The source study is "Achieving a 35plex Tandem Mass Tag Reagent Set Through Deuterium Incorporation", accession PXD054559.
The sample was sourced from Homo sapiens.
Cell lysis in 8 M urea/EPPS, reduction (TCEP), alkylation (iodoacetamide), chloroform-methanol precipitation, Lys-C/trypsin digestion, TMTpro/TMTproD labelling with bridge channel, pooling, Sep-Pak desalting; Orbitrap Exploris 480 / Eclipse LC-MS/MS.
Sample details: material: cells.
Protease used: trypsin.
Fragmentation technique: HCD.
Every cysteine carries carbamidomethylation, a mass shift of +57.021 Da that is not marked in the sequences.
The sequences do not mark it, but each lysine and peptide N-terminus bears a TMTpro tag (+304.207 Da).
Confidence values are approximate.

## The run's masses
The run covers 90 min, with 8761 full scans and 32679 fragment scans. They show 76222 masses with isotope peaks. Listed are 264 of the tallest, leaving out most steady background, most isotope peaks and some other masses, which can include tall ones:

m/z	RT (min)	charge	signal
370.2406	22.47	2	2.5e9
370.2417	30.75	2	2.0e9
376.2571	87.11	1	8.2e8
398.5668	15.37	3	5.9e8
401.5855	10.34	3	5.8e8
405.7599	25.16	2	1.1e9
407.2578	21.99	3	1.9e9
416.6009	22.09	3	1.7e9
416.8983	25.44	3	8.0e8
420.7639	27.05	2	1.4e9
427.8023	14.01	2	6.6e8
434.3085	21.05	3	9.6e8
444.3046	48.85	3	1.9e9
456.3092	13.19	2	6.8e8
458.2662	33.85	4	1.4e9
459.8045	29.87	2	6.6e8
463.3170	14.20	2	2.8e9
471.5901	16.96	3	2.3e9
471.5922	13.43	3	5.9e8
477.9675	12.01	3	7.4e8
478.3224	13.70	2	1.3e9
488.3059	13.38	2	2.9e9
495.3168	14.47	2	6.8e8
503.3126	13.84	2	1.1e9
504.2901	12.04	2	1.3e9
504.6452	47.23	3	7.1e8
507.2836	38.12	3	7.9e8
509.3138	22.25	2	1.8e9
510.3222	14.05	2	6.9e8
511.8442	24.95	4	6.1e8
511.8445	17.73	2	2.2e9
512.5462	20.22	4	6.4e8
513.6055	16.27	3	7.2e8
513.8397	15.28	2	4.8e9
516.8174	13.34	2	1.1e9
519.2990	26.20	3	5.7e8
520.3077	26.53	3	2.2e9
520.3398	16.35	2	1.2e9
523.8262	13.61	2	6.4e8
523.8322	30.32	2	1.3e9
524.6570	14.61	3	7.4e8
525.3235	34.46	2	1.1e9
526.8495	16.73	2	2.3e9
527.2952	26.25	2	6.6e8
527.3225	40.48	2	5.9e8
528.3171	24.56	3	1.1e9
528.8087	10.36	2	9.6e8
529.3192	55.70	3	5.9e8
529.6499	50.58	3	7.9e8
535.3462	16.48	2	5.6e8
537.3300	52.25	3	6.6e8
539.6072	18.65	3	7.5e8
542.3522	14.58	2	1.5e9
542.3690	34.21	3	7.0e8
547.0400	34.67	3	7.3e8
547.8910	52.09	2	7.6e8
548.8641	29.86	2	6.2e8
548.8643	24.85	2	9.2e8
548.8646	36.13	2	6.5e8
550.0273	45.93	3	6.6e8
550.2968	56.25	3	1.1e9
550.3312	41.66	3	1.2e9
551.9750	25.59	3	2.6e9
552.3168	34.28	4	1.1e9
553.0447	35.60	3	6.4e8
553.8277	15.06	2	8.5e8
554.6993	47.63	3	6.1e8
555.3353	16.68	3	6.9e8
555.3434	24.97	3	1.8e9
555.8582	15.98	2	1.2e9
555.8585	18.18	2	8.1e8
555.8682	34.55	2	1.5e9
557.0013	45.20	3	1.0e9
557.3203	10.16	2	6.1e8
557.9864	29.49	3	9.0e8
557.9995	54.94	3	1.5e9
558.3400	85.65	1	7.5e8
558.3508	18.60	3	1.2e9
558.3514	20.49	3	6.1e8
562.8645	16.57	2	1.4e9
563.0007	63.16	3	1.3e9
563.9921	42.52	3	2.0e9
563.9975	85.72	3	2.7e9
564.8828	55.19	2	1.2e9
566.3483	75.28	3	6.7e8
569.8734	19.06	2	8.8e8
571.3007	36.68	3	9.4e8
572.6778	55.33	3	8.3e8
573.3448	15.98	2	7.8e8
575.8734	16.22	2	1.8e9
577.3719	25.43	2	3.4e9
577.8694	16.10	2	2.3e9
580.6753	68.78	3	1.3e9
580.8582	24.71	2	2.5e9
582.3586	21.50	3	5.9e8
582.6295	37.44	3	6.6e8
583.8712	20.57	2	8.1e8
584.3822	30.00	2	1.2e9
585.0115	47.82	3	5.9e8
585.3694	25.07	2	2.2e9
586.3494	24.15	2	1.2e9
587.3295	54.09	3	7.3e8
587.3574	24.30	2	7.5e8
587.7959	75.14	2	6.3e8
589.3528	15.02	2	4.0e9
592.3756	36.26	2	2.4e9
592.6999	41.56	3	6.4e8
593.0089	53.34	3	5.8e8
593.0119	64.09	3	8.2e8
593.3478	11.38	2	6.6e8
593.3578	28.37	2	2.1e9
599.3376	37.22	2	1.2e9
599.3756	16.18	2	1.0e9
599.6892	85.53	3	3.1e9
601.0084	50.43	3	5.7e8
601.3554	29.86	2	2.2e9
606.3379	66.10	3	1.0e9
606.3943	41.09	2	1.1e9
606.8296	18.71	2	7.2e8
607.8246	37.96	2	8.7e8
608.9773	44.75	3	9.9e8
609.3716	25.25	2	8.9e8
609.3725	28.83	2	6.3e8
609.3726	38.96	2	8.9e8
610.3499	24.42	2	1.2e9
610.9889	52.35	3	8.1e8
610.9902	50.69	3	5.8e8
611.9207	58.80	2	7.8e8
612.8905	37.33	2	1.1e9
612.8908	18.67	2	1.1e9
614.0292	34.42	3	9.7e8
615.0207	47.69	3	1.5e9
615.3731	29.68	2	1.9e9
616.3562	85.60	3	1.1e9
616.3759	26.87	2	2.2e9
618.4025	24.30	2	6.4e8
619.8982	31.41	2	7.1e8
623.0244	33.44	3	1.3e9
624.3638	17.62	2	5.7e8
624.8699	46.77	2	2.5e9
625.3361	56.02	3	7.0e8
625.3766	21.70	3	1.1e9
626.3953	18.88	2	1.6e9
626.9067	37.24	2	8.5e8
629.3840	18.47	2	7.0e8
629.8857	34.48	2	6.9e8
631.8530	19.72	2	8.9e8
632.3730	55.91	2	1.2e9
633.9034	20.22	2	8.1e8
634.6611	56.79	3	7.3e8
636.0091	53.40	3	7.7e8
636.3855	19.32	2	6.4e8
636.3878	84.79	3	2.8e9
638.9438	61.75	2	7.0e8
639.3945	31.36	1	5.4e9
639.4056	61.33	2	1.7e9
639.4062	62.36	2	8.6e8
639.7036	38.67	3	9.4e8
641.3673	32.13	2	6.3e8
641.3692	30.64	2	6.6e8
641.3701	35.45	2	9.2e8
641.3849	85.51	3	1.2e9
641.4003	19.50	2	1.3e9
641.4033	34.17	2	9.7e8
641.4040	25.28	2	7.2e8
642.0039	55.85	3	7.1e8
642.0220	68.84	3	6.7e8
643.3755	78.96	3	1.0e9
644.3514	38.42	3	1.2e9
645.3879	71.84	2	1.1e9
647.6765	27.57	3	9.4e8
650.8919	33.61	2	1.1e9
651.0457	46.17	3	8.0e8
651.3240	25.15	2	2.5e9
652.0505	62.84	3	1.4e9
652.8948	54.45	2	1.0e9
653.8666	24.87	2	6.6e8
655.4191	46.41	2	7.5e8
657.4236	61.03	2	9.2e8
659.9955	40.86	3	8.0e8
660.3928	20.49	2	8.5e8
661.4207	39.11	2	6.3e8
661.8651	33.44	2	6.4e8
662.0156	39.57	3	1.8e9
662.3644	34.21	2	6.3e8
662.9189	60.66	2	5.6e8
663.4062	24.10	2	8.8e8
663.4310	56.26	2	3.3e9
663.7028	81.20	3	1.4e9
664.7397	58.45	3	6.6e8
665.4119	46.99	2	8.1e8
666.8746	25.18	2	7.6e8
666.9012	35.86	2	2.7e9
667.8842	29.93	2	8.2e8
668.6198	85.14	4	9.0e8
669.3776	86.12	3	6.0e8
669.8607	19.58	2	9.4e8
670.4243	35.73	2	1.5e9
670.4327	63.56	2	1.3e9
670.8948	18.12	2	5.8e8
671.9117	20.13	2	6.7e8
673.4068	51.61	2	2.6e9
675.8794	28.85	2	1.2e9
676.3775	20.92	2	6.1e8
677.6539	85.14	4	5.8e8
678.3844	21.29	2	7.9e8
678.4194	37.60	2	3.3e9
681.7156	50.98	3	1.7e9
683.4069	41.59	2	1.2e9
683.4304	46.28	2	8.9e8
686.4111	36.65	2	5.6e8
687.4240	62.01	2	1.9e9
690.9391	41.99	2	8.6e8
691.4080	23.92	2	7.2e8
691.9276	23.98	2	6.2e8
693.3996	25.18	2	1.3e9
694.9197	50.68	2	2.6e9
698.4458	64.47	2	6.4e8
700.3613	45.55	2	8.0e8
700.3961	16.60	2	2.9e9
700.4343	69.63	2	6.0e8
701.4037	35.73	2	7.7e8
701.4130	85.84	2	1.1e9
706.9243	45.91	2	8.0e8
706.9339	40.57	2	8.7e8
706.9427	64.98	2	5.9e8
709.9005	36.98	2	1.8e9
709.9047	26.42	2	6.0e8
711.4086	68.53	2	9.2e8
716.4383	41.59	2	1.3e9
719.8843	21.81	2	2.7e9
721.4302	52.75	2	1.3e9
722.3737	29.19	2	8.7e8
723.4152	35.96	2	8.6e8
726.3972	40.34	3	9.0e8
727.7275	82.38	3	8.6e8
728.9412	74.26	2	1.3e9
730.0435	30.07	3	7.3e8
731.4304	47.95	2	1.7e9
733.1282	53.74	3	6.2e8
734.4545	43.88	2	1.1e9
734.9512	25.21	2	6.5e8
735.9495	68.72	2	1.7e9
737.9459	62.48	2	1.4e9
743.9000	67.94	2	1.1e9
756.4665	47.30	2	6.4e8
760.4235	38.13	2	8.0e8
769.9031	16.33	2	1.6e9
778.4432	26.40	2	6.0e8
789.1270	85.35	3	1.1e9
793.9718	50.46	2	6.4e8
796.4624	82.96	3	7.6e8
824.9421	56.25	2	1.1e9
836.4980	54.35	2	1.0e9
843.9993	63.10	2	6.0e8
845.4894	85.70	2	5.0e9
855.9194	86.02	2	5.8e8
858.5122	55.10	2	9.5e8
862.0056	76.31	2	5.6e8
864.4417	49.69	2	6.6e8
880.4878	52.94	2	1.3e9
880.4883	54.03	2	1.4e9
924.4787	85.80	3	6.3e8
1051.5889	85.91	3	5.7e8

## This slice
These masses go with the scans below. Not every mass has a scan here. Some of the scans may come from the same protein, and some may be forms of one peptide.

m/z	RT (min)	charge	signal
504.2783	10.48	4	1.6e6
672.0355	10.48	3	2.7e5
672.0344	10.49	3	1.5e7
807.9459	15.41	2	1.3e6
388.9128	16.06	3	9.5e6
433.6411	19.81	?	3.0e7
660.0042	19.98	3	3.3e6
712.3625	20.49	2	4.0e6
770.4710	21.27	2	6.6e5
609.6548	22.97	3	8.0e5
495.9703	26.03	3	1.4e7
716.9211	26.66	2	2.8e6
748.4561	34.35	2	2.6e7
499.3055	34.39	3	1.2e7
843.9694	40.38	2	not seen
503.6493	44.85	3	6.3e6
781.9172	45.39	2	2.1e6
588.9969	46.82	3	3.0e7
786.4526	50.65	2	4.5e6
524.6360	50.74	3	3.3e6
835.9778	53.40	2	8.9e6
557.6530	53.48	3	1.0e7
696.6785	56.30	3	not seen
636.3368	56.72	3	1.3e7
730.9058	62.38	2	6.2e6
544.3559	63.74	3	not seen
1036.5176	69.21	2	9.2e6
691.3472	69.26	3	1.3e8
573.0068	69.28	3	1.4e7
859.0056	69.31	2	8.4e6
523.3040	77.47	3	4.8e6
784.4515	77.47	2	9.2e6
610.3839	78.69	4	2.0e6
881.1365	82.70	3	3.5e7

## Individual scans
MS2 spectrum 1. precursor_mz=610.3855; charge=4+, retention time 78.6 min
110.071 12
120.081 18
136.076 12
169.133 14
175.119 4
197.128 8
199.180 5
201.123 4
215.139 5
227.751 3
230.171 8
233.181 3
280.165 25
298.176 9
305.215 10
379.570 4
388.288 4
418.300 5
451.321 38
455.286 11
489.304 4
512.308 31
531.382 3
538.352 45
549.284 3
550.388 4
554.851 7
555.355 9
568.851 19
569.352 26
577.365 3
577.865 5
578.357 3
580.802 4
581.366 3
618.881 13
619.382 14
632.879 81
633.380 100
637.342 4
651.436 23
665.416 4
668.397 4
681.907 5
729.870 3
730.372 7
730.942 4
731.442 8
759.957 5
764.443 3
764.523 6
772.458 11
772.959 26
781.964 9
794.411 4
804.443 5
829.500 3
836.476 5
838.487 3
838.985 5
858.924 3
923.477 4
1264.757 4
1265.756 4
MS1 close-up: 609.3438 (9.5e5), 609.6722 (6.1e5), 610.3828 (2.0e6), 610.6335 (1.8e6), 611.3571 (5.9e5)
Best hit: KGDNLQPVTLILSK
Estimated confidence: 99%
Marked peaks:
169.133,internal PV-CO
197.128,internal PV
201.123,internal VT
215.139,internal TL
280.165,internal PVT-H2O
298.176,internal PVT
305.215,tag ion
451.321,y1
455.286,b3²⁺
512.308,b4²⁺
538.352,y2
568.851,b5²⁺
569.352,b5²⁺ iso1
632.879,b6²⁺
633.380,b6²⁺ iso1
651.436,y3
730.942,b8²⁺
764.523,y4
772.458,b9-H2O²⁺
772.959,b9-NH3²⁺
829.500,b10-NH3²⁺
1264.757,b6
1265.756,b6 iso1

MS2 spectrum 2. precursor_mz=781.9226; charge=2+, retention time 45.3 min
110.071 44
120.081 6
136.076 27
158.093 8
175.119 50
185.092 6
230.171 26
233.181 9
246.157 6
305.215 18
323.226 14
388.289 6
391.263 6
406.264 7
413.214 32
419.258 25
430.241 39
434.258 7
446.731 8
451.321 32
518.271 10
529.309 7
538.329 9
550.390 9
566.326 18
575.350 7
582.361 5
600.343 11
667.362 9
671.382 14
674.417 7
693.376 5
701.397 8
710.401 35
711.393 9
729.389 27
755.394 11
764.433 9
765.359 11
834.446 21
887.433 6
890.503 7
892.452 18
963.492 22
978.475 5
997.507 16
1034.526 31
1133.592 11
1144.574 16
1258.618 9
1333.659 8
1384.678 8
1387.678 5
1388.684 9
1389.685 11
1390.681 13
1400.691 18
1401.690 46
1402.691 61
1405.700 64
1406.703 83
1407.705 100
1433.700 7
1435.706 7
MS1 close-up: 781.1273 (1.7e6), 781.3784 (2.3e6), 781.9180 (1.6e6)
Best hit: NFYYAAVPSAR
Estimated confidence: 90%
Marked peaks:
120.081,imm. F
136.076,imm. Y
158.093,y1-NH3
175.119,y1
246.157,y2
305.215,tag ion
391.263,a1
413.214,y4-NH3
419.258,b1
430.241,y4
529.309,y5
538.329,a2
566.326,b2
600.343,y6
671.382,y7
701.397,a3
729.389,b3
834.446,y8
892.452,b4
963.492,b5
997.507,y9
1034.526,b6
1133.592,b7
1144.574,y10

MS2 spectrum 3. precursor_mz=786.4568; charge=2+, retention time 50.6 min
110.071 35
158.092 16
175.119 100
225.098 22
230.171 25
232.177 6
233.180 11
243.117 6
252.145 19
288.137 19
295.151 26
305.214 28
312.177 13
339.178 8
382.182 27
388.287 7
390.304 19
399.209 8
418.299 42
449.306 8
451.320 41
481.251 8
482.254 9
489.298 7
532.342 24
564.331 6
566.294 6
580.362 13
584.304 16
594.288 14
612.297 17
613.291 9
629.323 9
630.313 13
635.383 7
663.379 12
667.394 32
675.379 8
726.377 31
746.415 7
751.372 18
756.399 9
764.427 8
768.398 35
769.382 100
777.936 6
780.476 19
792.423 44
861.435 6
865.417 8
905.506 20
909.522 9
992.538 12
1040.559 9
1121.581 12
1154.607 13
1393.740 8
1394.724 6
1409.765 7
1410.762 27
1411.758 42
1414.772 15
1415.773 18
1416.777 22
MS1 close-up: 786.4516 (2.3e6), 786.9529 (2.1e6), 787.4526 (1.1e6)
Best hit: LNMELSEK
Estimated confidence: 90%
Marked peaks:
305.214,tag ion
390.304,a1
418.299,b1
451.320,y1
532.342,b2
580.362,y2
635.383,a3
663.379,b3
667.394,y3
764.427,a4
777.936,precursor-NH3²⁺
780.476,y4
792.423,b4
905.506,b5
909.522,y5
992.538,b6
1040.559,y6
1121.581,b7
1154.607,y7

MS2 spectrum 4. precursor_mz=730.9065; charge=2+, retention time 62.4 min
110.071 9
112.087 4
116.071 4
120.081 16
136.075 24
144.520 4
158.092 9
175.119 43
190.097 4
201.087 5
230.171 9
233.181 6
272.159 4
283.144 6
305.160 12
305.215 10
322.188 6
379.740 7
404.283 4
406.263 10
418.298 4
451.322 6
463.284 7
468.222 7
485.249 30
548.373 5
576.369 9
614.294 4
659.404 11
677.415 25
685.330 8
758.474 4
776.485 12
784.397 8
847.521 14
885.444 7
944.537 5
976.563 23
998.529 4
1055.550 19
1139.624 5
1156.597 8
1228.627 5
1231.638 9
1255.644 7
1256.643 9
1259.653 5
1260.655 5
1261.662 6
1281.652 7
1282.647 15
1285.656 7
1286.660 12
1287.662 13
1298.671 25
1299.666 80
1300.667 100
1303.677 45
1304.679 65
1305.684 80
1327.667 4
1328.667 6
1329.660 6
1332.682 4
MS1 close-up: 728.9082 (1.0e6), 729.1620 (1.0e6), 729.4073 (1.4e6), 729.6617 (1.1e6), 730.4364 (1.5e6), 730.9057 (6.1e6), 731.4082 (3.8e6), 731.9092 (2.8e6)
Best hit: TGLTVAEYFR
Estimated confidence: 99%
Marked peaks:
112.087,imm. R-NH3
120.081,imm. F
136.075,imm. Y
158.092,y1-NH3
175.119,y1
272.159,internal GLT
305.160,y2-NH3
305.215,tag ion
322.188,y2
406.263,b1
463.284,b2
468.222,y3-NH3
485.249,y3
548.373,a3
576.369,b3
614.294,y4
659.404,b4-H2O
677.415,b4
685.330,y5
758.474,b5-H2O
776.485,b5
784.397,y6
847.521,b6
885.444,y7
976.563,b7
998.529,y8
1055.550,y9
1139.624,b8

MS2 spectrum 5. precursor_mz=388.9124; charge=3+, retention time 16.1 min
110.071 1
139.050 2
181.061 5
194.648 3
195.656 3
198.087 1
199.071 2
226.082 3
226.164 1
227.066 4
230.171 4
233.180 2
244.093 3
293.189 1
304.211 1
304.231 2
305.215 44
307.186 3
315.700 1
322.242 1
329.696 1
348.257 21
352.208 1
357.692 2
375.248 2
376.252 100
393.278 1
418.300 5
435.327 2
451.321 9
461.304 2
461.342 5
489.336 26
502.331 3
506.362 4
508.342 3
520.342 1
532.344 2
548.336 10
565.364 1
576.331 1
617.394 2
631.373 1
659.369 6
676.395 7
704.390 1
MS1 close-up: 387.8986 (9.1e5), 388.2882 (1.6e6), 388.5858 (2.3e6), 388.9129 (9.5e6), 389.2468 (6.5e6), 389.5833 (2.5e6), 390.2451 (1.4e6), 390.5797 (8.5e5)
Best hit: no confident match

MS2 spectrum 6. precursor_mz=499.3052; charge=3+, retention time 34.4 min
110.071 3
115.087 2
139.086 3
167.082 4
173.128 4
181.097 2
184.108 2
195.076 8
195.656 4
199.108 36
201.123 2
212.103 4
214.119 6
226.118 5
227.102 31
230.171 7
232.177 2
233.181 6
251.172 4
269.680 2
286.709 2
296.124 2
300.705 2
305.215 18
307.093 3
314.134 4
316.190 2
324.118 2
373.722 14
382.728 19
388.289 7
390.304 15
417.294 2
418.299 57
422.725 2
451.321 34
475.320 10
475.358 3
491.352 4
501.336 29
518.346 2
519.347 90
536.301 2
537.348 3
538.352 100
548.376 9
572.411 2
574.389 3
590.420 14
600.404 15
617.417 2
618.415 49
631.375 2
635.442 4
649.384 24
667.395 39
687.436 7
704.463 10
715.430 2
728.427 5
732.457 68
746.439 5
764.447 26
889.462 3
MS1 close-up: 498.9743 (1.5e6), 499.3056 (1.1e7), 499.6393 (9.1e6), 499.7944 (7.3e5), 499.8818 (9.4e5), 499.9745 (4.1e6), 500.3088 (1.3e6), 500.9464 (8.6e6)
Best hit: ITVNPESK
Estimated confidence: 99%
Marked peaks:
173.128,internal TV-CO
184.108,internal NP-CO
199.108,internal PE-CO
201.123,internal TV
212.103,internal NP
214.119,internal VN
227.102,internal PE
269.680,y2²⁺
296.124,internal PES-H2O
305.215,tag ion
314.134,internal PES
373.722,y4-H2O²⁺
382.728,y4²⁺
390.304,a1
418.299,b1
451.321,y1
491.352,a2
501.336,b2-H2O
519.347,b2
538.352,y2
590.420,a3
600.404,b3-H2O
618.415,b3
649.384,y3-H2O
667.395,y3
704.463,a4
715.430,b4-NH3
732.457,b4
746.439,y4-H2O
764.447,y4

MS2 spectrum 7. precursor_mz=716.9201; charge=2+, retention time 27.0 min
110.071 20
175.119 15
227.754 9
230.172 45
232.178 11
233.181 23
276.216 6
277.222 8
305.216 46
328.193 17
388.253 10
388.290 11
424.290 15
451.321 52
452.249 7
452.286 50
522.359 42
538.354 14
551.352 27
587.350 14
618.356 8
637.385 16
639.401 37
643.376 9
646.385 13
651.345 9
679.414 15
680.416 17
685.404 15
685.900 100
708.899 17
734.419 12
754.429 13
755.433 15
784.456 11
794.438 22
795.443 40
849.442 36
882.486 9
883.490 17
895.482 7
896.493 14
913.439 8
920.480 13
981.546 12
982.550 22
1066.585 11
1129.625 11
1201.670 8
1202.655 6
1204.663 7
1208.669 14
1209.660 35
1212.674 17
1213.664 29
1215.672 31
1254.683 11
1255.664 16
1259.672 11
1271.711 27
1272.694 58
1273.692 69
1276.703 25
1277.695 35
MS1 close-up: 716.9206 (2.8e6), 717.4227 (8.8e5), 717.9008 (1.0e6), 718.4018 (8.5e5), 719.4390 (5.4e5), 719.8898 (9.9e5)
Best hit: FVQDTSK
Estimated confidence: 99%
Marked peaks:
305.216,tag ion
424.290,a1
451.321,y1
452.286,b1
538.354,y2
551.352,b2
639.401,y3
679.414,b3
754.429,y4
794.438,b4
882.486,y5
895.482,b5

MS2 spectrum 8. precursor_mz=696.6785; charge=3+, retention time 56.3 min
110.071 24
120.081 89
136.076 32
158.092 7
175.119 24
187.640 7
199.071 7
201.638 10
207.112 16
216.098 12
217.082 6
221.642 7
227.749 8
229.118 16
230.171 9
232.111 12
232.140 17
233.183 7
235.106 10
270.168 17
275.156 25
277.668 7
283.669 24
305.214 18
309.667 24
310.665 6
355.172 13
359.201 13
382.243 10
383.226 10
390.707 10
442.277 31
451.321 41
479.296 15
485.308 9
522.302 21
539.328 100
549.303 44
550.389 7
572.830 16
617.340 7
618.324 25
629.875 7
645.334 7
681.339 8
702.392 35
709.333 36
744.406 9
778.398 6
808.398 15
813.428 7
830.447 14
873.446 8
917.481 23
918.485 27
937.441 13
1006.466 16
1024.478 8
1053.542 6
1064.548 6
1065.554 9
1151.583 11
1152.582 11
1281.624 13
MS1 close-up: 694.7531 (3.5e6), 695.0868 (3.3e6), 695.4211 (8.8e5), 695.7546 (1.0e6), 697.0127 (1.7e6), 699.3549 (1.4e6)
Best hit: PM(+15.99)CVESFSQYPPLGR
Estimated confidence: 98%
Marked peaks:
120.081,imm. F
136.076,imm. Y
158.092,y1-NH3
175.119,y1
199.071,internal ES-H2O
207.112,internal SF-CO
216.098,internal SQ
217.082,internal ES
221.642,y4²⁺
229.118,internal VE
232.140,y2
235.106,internal SF
270.168,y5²⁺
305.214,tag ion
442.277,y4
522.302,y5-NH3
539.328,y5
549.303,b2
645.334,b3-CH4SO
681.339,a3
702.392,y6
709.333,b3
744.406,b4-CH4SO
808.398,b4
813.428,y7-NH3
830.447,y7
873.446,b5-CH4SO
917.481,y8
918.485,y8 iso1
937.441,b5
1006.466,b6-H2O
1024.478,b6
1064.548,y9
1151.583,y10
1152.582,y10 iso1

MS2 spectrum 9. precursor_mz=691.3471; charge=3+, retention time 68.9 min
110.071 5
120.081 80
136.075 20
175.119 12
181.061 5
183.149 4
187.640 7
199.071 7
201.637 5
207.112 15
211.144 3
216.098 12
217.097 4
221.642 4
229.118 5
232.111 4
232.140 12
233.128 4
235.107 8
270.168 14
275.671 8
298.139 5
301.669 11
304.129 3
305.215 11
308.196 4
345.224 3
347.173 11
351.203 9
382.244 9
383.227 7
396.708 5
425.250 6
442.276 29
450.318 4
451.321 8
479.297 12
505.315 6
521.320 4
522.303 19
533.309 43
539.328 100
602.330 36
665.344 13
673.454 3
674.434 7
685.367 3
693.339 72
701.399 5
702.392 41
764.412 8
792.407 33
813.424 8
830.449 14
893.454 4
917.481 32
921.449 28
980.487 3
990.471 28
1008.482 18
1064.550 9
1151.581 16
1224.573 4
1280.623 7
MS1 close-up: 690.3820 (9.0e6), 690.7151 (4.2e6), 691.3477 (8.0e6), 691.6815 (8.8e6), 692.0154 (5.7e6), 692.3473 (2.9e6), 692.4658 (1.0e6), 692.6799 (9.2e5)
Relative to scan 8, the neutral mass is about 15.99 Da lighter. Shared peaks include that scan's y4²⁺, y5, y5²⁺, y6, y7, y8, y9 and y10. Moved by the same mass: scan 8's b2 to 533.309, b3 to 693.339, b4 to 792.407, b5 to 921.449, b6 to 1008.482.
Best hit: PMCVESFSQYPPLGR
Estimated confidence: 99%
Marked peaks:
120.081,imm. F
136.075,imm. Y
175.119,y1
183.149,internal PL-CO
207.112,internal SF-CO
211.144,internal PL
216.098,internal SQ
217.097,internal SF-H2O
221.642,y4²⁺
229.118,internal VE
232.140,y2
235.107,internal SF
270.168,y5²⁺
305.215,tag ion
308.196,internal PPL
345.224,y3
425.250,y4-NH3
442.276,y4
505.315,a2
522.303,y5-NH3
533.309,b2
539.328,y5
665.344,a3
685.367,y6-NH3
693.339,b3
702.392,y6
764.412,a4
792.407,b4
813.424,y7-NH3
830.449,y7
893.454,a5
917.481,y8
921.449,b5
980.487,a6
990.471,b6-H2O
1008.482,b6
1064.550,y9
1151.581,y10
1224.573,b8-H2O
1280.623,y11

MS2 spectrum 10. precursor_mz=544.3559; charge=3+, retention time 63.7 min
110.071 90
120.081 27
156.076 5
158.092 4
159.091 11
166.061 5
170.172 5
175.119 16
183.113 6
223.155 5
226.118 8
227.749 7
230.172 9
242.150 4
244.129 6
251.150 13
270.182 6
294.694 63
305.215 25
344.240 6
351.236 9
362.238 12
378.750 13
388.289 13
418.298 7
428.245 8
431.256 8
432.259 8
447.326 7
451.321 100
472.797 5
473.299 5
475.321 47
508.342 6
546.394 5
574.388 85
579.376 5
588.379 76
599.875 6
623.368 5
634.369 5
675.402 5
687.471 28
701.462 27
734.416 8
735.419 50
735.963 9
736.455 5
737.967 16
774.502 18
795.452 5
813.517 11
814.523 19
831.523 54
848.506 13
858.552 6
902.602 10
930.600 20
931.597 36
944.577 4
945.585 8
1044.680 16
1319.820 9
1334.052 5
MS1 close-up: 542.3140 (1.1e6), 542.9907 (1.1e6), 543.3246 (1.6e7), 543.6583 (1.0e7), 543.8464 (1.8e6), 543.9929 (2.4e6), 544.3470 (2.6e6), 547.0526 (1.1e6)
Best hit: GLVLSGVLHK
Estimated confidence: 99%
Marked peaks:
110.071,imm. H
223.155,internal LH-CO
226.118,internal SGV-H2O
244.129,internal SGV
251.150,internal LH
270.182,internal GVL
294.694,y2²⁺
305.215,tag ion
351.236,y3²⁺
362.238,b1
447.326,a2
451.321,y1
472.797,y6²⁺
473.299,y6²⁺ iso1
475.321,b2
546.394,a3
574.388,b3
588.379,y2
687.471,b4
701.462,y3
774.502,b5
813.517,b6-H2O
831.523,b6
902.602,a7
930.600,b7
944.577,y6

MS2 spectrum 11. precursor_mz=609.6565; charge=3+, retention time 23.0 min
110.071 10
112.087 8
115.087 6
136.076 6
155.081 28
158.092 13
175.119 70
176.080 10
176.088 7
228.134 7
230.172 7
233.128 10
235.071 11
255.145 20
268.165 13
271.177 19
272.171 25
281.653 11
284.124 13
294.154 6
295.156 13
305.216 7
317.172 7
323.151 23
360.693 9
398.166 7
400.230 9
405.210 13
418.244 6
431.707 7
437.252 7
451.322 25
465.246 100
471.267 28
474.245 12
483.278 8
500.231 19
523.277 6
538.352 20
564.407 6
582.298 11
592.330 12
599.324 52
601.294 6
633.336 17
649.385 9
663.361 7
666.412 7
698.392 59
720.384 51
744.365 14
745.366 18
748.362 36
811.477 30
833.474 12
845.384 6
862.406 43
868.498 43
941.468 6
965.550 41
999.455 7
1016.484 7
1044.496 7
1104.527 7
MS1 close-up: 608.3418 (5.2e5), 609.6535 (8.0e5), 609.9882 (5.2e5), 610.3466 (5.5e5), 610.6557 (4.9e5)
Best hit: CPADNPGLVQAQPR
Estimated confidence: 99%
Marked peaks:
112.087,imm. R-NH3
155.081,internal PG
158.092,y1-NH3
175.119,y1
228.134,internal VQ
255.145,y2-NH3
268.165,internal PGL
272.171,y2
284.124,internal PAD
305.216,tag ion
398.166,internal PADN
400.230,y3
437.252,a1
465.246,b1
471.267,y4
483.278,y9²⁺
582.298,y5-NH3
599.324,y5
633.336,b3
698.392,y6
748.362,b4
811.477,y7
845.384,b5-NH3
862.406,b5
868.498,y8
965.550,y9
999.455,b7-NH3
1016.484,b7

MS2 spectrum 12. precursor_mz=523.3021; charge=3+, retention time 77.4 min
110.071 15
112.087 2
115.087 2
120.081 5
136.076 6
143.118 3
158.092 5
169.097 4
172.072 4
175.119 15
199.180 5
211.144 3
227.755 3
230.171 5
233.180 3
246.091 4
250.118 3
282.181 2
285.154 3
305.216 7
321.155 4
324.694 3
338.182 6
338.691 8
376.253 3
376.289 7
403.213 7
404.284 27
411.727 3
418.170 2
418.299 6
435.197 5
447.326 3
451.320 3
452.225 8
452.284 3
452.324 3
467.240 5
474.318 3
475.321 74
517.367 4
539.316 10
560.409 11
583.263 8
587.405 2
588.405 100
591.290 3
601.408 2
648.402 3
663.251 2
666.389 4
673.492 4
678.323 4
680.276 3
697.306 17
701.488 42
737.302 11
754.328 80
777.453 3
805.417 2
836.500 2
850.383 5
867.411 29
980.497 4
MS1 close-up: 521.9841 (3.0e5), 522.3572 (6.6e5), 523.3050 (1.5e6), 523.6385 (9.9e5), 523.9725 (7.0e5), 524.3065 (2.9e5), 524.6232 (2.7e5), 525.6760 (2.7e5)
Best hit: VALLIGNMNYR
Estimated confidence: 99%
Marked peaks:
112.087,imm. R-NH3
136.076,imm. Y
158.092,y1-NH3
172.072,internal GN
175.119,y1
246.091,internal NM
285.154,internal IGN
305.216,tag ion
321.155,y2-NH3
338.182,y2
376.289,a1
404.284,b1
435.197,y3-NH3
447.326,a2
452.225,y3
475.321,b2
560.409,a3
583.263,y4
588.405,b3
673.492,a4
680.276,y5-NH3
697.306,y5
701.488,b4
737.302,y6-NH3
754.328,y6
850.383,y7-NH3
867.411,y7
980.497,y8

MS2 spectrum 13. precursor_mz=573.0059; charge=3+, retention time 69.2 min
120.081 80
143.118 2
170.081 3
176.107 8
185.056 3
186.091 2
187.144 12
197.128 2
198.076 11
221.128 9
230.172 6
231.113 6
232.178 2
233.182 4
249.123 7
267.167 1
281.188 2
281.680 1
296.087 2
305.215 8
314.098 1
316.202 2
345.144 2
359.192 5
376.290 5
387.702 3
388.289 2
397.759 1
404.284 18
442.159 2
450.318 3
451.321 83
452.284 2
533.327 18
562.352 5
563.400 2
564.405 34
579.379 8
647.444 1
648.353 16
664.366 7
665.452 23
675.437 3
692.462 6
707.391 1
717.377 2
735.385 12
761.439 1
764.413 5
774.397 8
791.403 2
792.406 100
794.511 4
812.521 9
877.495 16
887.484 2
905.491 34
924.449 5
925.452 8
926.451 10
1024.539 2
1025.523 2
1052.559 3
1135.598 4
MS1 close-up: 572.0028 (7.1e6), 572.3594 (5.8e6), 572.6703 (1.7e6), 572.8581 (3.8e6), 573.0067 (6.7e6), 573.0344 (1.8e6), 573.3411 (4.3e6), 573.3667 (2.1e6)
Best hit: VEDSGIFTIK
Estimated confidence: 99%
Marked peaks:
120.081,imm. F
221.128,internal FT-CO
231.113,internal FT-H2O
249.123,internal FT
305.215,tag ion
376.290,a1
397.759,y4-H2O²⁺
404.284,b1
451.321,y1
533.327,b2
564.405,y2
647.444,y3-H2O
648.353,b3
665.452,y3
707.391,a4
717.377,b4-H2O
735.385,b4
764.413,a5
774.397,b5-H2O
792.406,b5
794.511,y4-H2O
812.521,y4
877.495,a6
887.484,b6-H2O
905.491,b6
1052.559,b7
1135.598,b8-H2O

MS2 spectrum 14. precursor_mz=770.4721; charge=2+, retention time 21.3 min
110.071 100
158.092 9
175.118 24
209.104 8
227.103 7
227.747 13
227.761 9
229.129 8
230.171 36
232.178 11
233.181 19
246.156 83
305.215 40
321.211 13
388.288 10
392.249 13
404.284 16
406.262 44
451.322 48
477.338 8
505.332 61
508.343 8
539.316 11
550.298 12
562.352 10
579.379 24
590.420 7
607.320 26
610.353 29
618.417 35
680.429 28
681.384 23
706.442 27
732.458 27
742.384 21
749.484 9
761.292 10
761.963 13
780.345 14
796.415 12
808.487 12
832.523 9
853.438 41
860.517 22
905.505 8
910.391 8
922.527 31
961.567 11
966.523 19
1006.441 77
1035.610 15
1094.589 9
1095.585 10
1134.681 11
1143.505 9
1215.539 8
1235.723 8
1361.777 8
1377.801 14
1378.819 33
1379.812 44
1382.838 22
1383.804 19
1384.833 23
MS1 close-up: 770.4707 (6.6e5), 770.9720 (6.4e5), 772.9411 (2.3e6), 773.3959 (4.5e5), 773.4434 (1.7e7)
Best hit: TVINQTQK
Estimated confidence: 99%
Marked peaks:
305.215,tag ion
406.262,b1
451.322,y1
477.338,a2
505.332,b2
562.352,y2-NH3
579.379,y2
590.420,a3
618.417,b3
680.429,y3
732.458,b4
761.963,precursor-NH3²⁺
808.487,y4
832.523,a5
860.517,b5
905.505,y5-NH3
922.527,y5
961.567,b6
1035.610,y6
1134.681,y7

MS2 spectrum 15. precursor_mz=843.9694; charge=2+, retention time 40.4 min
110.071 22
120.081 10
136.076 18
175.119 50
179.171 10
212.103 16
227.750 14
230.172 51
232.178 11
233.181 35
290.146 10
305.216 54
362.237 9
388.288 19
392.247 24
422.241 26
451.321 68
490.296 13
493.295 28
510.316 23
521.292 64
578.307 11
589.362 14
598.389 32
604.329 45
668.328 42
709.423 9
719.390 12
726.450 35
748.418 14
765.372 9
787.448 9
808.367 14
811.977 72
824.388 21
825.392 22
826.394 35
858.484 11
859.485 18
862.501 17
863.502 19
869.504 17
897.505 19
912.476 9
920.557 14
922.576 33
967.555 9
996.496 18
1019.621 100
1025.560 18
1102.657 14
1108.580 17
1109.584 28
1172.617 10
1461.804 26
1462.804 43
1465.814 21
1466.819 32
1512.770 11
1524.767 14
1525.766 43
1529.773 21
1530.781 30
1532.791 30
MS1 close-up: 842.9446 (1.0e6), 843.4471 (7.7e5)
Best hit: SEM(+15.99)PPVQFK
Estimated confidence: 99%
Marked peaks:
120.081,imm. F
305.216,tag ion
392.247,b1
422.241,internal PPVQ
451.321,y1
493.295,a2
510.316,y6²⁺
521.292,b2
598.389,y2
604.329,b3-CH4SO
668.328,b3
709.423,y3-NH3
726.450,y3
765.372,b4
811.977,precursor-CH4SO²⁺
897.505,b6-CH4SO
922.576,y5
1019.621,y6
1025.560,b7-CH4SO
1102.657,y7-CH4SO

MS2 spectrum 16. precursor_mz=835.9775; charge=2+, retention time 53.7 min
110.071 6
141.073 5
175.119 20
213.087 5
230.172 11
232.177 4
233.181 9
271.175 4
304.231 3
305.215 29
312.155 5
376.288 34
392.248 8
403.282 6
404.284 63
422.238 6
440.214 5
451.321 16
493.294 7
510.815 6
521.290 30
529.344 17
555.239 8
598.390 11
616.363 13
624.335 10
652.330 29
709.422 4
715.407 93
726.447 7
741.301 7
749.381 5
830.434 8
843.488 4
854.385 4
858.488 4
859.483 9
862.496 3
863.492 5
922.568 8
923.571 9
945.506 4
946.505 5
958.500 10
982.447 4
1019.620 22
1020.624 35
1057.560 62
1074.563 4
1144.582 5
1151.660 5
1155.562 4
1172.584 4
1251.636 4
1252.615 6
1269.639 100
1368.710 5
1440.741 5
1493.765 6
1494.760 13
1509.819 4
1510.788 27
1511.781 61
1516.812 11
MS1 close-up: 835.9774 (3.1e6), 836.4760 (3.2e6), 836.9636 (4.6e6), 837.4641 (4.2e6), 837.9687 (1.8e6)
Compared with scan 15, this peptide measures about 15.98 Da lighter. The peaks in common include that scan's b1, b2, y1, y2, y3, y5 and y6. Shifted by that mass: scan 15's b3 to 652.330, b4 to 749.381.
Best hit: SEMPPVQFK
Estimated confidence: 99%
Marked peaks:
305.215,tag ion
392.248,b1
451.321,y1
493.294,a2
521.290,b2
598.390,y2
624.335,a3
652.330,b3
709.422,y3-NH3
726.447,y3
749.381,b4
922.568,y5
945.506,b6
1019.620,y6

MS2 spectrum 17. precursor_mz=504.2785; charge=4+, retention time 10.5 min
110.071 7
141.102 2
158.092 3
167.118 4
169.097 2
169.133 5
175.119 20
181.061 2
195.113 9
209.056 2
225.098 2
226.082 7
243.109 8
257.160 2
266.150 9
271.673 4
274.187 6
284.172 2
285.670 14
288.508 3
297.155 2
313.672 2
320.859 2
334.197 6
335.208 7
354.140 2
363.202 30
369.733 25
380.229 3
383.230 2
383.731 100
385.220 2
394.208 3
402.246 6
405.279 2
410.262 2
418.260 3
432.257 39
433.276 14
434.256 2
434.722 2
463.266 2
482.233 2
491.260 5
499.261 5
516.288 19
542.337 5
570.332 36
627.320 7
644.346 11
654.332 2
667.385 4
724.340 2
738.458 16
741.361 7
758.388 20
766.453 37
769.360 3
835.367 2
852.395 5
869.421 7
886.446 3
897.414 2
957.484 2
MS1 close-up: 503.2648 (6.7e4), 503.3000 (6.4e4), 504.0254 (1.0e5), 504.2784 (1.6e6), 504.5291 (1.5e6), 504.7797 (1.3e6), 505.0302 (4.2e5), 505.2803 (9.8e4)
Best hit: QHPVPPPAQNQNQVR
Estimated confidence: 99%
Marked peaks:
110.071,imm. H
141.102,internal PA-CO
158.092,y1-NH3
167.118,internal PP-CO
169.097,internal PA
175.119,y1
195.113,internal PP
243.109,internal QN
257.160,y2-NH3
266.150,internal PPA
274.187,y2
285.670,b2²⁺
297.155,internal PAQ
334.197,b3²⁺
363.202,internal PPPA
383.731,b4²⁺
385.220,y3-NH3
394.208,internal PPAQ
402.246,y3
405.279,a1
432.257,b5²⁺
433.276,b1
491.260,internal PPPAQ
499.261,y4-NH3
516.288,y4
542.337,a2
570.332,b2
627.320,y5-NH3
644.346,y5
667.385,b3
738.458,a4
741.361,y6-NH3
758.388,y6
766.453,b4
869.421,y7-NH3
886.446,y7
957.484,y8

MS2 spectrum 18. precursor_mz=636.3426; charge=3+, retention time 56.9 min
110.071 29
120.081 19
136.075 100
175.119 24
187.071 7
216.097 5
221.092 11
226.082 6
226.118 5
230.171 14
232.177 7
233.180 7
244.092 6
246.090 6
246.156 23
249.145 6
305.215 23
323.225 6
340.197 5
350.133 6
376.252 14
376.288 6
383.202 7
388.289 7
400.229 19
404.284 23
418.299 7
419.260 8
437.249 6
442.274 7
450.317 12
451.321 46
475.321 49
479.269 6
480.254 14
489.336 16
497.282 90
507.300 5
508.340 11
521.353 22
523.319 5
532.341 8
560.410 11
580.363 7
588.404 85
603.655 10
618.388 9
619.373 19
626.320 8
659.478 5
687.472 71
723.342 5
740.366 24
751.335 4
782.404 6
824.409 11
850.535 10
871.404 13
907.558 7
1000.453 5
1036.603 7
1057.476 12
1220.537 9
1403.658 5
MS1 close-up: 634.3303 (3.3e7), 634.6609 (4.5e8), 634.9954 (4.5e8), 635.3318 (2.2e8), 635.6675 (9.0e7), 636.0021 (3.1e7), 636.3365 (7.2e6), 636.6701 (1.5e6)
Best hit: VALVYGQ(+0.98)MNEPPGAR
Estimated confidence: 99%
Marked peaks:
136.075,imm. Y
175.119,y1
187.071,internal GQ(+0.98)
216.097,internal NE-CO
221.092,internal YG
226.082,internal NE-H2O
226.118,internal PGA
244.092,internal NE
246.090,internal MN
246.156,y2
249.145,y5²⁺
305.215,tag ion
350.133,internal YGQ(+0.98)
376.288,a1
383.202,y4-NH3
400.229,y4
404.284,b1
475.321,b2
480.254,y5-NH3
497.282,y5
560.410,a3
588.404,b3
626.320,y6
659.478,a4
687.472,b4
723.342,y7-NH3
740.366,y7
850.535,b5
871.404,y8
907.558,b6
1000.453,y9
1036.603,b7
1057.476,y10
1220.537,y11

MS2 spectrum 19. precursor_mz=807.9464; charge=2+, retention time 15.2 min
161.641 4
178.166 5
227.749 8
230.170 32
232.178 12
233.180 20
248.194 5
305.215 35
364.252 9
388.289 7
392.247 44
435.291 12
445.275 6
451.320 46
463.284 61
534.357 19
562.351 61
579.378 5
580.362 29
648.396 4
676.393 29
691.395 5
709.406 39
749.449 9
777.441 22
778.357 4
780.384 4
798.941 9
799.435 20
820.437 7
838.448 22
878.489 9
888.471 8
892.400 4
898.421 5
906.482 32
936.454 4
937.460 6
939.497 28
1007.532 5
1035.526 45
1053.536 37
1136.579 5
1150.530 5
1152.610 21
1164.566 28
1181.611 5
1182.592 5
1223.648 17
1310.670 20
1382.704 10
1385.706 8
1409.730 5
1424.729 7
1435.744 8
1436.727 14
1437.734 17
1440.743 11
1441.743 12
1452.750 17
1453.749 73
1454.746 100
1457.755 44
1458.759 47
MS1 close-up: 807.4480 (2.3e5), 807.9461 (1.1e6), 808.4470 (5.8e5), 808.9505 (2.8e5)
Best hit: SAVNTEEEK
Estimated confidence: 99%
Marked peaks:
305.215,tag ion
364.252,a1
392.247,b1
435.291,a2
445.275,b2-H2O
451.320,y1
463.284,b2
534.357,a3
562.351,b3
580.362,y2
648.396,a4
676.393,b4
691.395,y3-H2O
709.406,y3
749.449,a5
777.441,b5
798.941,precursor-H2O²⁺
799.435,precursor-NH3²⁺
820.437,y4-H2O
838.448,y4
878.489,a6
888.471,b6-H2O
906.482,b6
939.497,y5
1007.532,a7
1035.526,b7
1053.536,y6
1136.579,a8
1152.610,y7
1164.566,b8
1223.648,y8

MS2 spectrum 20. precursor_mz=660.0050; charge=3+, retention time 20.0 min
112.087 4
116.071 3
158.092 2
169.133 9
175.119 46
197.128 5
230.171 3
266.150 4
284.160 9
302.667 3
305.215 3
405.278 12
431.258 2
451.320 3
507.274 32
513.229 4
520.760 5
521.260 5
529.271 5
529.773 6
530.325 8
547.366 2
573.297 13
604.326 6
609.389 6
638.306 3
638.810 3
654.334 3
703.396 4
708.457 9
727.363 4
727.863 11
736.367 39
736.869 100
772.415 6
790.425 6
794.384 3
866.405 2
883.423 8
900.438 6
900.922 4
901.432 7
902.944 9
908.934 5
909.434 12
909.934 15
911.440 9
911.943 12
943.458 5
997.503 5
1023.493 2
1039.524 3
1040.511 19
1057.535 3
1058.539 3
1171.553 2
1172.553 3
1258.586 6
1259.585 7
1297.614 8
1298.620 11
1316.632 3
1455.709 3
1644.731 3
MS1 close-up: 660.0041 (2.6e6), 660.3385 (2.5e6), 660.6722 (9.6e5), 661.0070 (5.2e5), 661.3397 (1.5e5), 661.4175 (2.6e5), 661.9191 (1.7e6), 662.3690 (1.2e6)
Best hit: SDPVSMPGSSRPVSDR
Estimated confidence: 90%
Marked peaks:
112.087,imm. R-NH3
158.092,y1-NH3
175.119,y1
266.150,internal PVS-H2O
284.160,internal PVS
305.215,tag ion
507.274,b2
520.760,y10-NH3²⁺
521.260,y10-NH3²⁺ iso1
529.271,y10²⁺
529.773,y10²⁺ iso1
573.297,y5
604.326,b3
638.306,y12²⁺
638.810,y12²⁺ iso1
703.396,b4
727.363,y14-H2O²⁺
736.367,y14²⁺
772.415,b5-H2O
790.425,b5
943.458,y9-NH3
1039.524,y10-H2O
1040.511,y10-NH3
1057.535,y10
1058.539,y10 iso1
1171.553,y11-NH3
1172.553,y11-NH3 iso1
1258.586,y12-NH3
1259.585,y12-NH3 iso1

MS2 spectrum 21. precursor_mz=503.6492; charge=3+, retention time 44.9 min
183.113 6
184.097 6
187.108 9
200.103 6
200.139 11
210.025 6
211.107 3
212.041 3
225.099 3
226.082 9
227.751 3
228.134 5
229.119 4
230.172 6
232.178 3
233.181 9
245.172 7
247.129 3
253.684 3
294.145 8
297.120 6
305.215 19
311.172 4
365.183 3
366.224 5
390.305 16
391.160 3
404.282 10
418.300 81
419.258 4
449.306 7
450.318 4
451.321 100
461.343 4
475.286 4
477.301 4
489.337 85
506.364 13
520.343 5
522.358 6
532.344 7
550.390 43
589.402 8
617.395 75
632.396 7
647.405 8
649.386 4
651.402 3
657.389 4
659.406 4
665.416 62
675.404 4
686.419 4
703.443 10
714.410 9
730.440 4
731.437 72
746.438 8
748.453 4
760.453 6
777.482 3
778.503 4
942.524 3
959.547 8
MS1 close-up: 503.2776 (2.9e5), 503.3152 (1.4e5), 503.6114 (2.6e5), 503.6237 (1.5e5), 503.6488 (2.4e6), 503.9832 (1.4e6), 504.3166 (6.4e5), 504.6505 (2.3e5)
Best hit: LAQNIDVK
Estimated confidence: 99%
Marked peaks:
200.103,internal AQ
200.139,internal NI-CO
228.134,internal NI
229.119,internal ID
305.215,tag ion
390.305,a1
418.300,b1
451.321,y1
461.343,a2
489.337,b2
550.390,y2
589.402,a3
617.395,b3
647.405,y3-H2O
665.416,y3
703.443,a4
714.410,b4-NH3
731.437,b4
778.503,y4
942.524,b6-NH3
959.547,b6

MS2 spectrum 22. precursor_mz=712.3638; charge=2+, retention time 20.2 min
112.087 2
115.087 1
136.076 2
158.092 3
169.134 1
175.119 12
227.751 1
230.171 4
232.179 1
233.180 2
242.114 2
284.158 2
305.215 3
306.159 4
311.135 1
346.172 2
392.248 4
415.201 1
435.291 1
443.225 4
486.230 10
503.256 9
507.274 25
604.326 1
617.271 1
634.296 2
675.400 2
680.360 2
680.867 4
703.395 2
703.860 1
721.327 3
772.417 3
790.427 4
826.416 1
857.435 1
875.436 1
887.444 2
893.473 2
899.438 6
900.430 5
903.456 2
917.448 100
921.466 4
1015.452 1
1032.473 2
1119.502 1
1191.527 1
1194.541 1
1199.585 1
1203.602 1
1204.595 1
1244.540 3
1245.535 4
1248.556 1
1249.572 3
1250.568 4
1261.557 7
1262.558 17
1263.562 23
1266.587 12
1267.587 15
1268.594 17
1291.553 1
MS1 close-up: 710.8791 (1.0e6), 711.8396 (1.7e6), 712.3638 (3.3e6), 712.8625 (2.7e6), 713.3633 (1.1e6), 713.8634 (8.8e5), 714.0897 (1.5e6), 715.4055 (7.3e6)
Compared with scan 20, the neutral mass is about 554.28 Da lighter. Recurring here: scan 20's b2, b3, b4, b5 and y1. Moved by the same mass: scan 20's y10 to 503.256 (y5 here).
Best hit: SDPVSMPGSSR
Estimated confidence: 99%
Marked peaks:
112.087,imm. R-NH3
158.092,y1-NH3
175.119,y1
242.114,internal PGS
284.158,internal PVS
305.215,tag ion
392.248,b1
415.201,internal PVSM
486.230,y5-NH3
503.256,y5
507.274,b2
604.326,b3
617.271,y6-NH3
634.296,y6
675.400,a4
703.395,b4
721.327,y7
772.417,b5-H2O
790.427,b5
893.473,a6
899.438,y9-H2O
900.430,y9-NH3
903.456,b6-H2O
917.448,y9
921.466,b6
1015.452,y10-NH3
1032.473,y10

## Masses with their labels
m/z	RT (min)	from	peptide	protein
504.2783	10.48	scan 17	QHPVPPPAQNQNQVR	ZYX
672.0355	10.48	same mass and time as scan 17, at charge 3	QHPVPPPAQNQNQVR	ZYX
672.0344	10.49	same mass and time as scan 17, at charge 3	QHPVPPPAQNQNQVR	ZYX
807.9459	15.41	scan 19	SAVNTEEEK	MAN2A1
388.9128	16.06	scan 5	unlabelled	-
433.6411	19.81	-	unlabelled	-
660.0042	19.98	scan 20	SDPVSMPGSSRPVSDR	BCAS3
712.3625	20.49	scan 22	SDPVSMPGSSR	BCAS3
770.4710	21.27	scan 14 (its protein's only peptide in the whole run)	TVINQTQK	RPL35 (rests on one peptide)
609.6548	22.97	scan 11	CPADNPGLVQAQPR	TNS3
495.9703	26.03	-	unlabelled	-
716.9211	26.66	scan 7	FVQDTSK	TNS3 (or a close relative)
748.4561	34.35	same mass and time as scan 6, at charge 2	ITVNPESK	MALT1
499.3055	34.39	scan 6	ITVNPESK	MALT1
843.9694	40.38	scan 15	SEM(+15.99)PPVQFK	RAP1GDS1
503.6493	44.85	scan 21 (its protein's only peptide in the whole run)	LAQNIDVK	UBASH3B (rests on one peptide)
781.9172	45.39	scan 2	NFYYAAVPSAR	GALNT2
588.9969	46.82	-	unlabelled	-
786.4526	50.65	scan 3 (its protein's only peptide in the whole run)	LNMELSEK	ERP29 (rests on one peptide)
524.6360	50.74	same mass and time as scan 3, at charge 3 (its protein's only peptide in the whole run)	LNMELSEK	ERP29 (rests on one peptide)
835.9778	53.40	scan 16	SEMPPVQFK	RAP1GDS1
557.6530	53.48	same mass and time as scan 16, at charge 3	SEMPPVQFK	RAP1GDS1
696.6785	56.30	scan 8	PM(+15.99)CVESFSQYPPLGR	EEF1A2
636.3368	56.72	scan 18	VALVYGQ(+0.98)MNEPPGAR	ATP5F1B
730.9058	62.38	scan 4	TGLTVAEYFR	ATP5F1B
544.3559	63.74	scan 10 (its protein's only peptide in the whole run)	GLVLSGVLHK	SERPINB3 (rests on one peptide)
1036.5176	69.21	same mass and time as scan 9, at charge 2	PMCVESFSQYPPLGR	EEF1A2
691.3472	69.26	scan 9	PMCVESFSQYPPLGR	EEF1A2
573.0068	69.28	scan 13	VEDSGIFTIK	MAN2A1
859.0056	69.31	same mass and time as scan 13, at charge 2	VEDSGIFTIK	MAN2A1
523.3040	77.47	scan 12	VALLIGNMNYR	MALT1
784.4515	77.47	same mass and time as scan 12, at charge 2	VALLIGNMNYR	MALT1
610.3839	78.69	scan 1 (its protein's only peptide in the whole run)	KGDNLQPVTLILSK	TASOR2 (rests on one peptide)
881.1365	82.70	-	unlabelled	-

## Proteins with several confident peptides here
- Scans 4 and 18: 2 peptides of ATP synthase F(1) complex subunit beta, mitochondrial (ATP5F1B, P06576). These scans cover residues 265-279 and 285-294 of its 529 residues.
- Scans 6 and 12: 2 peptides of Mucosa-associated lymphoid tissue lymphoma translocation protein 1 (MALT1, Q9UDY8). These scans cover residues 129-136 and 344-354 of its 824 residues.
- Scans 7 and 11: 2 peptides of Tensin-3 (TNS3, Q68CZ2). These scans cover residues 615-628 and 1164-1170 of its 1445 residues. 1 of the peptides could also come from a close relative.
- Scans 13 and 19: 2 peptides of Alpha-mannosidase 2 (MAN2A1, Q16706). These scans cover residues 740-749 and 988-996 of its 1144 residues.
- Scans 20 and 22: 2 peptides of BCAS3 microtubule associated cell migration factor (BCAS3, Q9H6U6). These scans cover residues 797-812 of its 928 residues.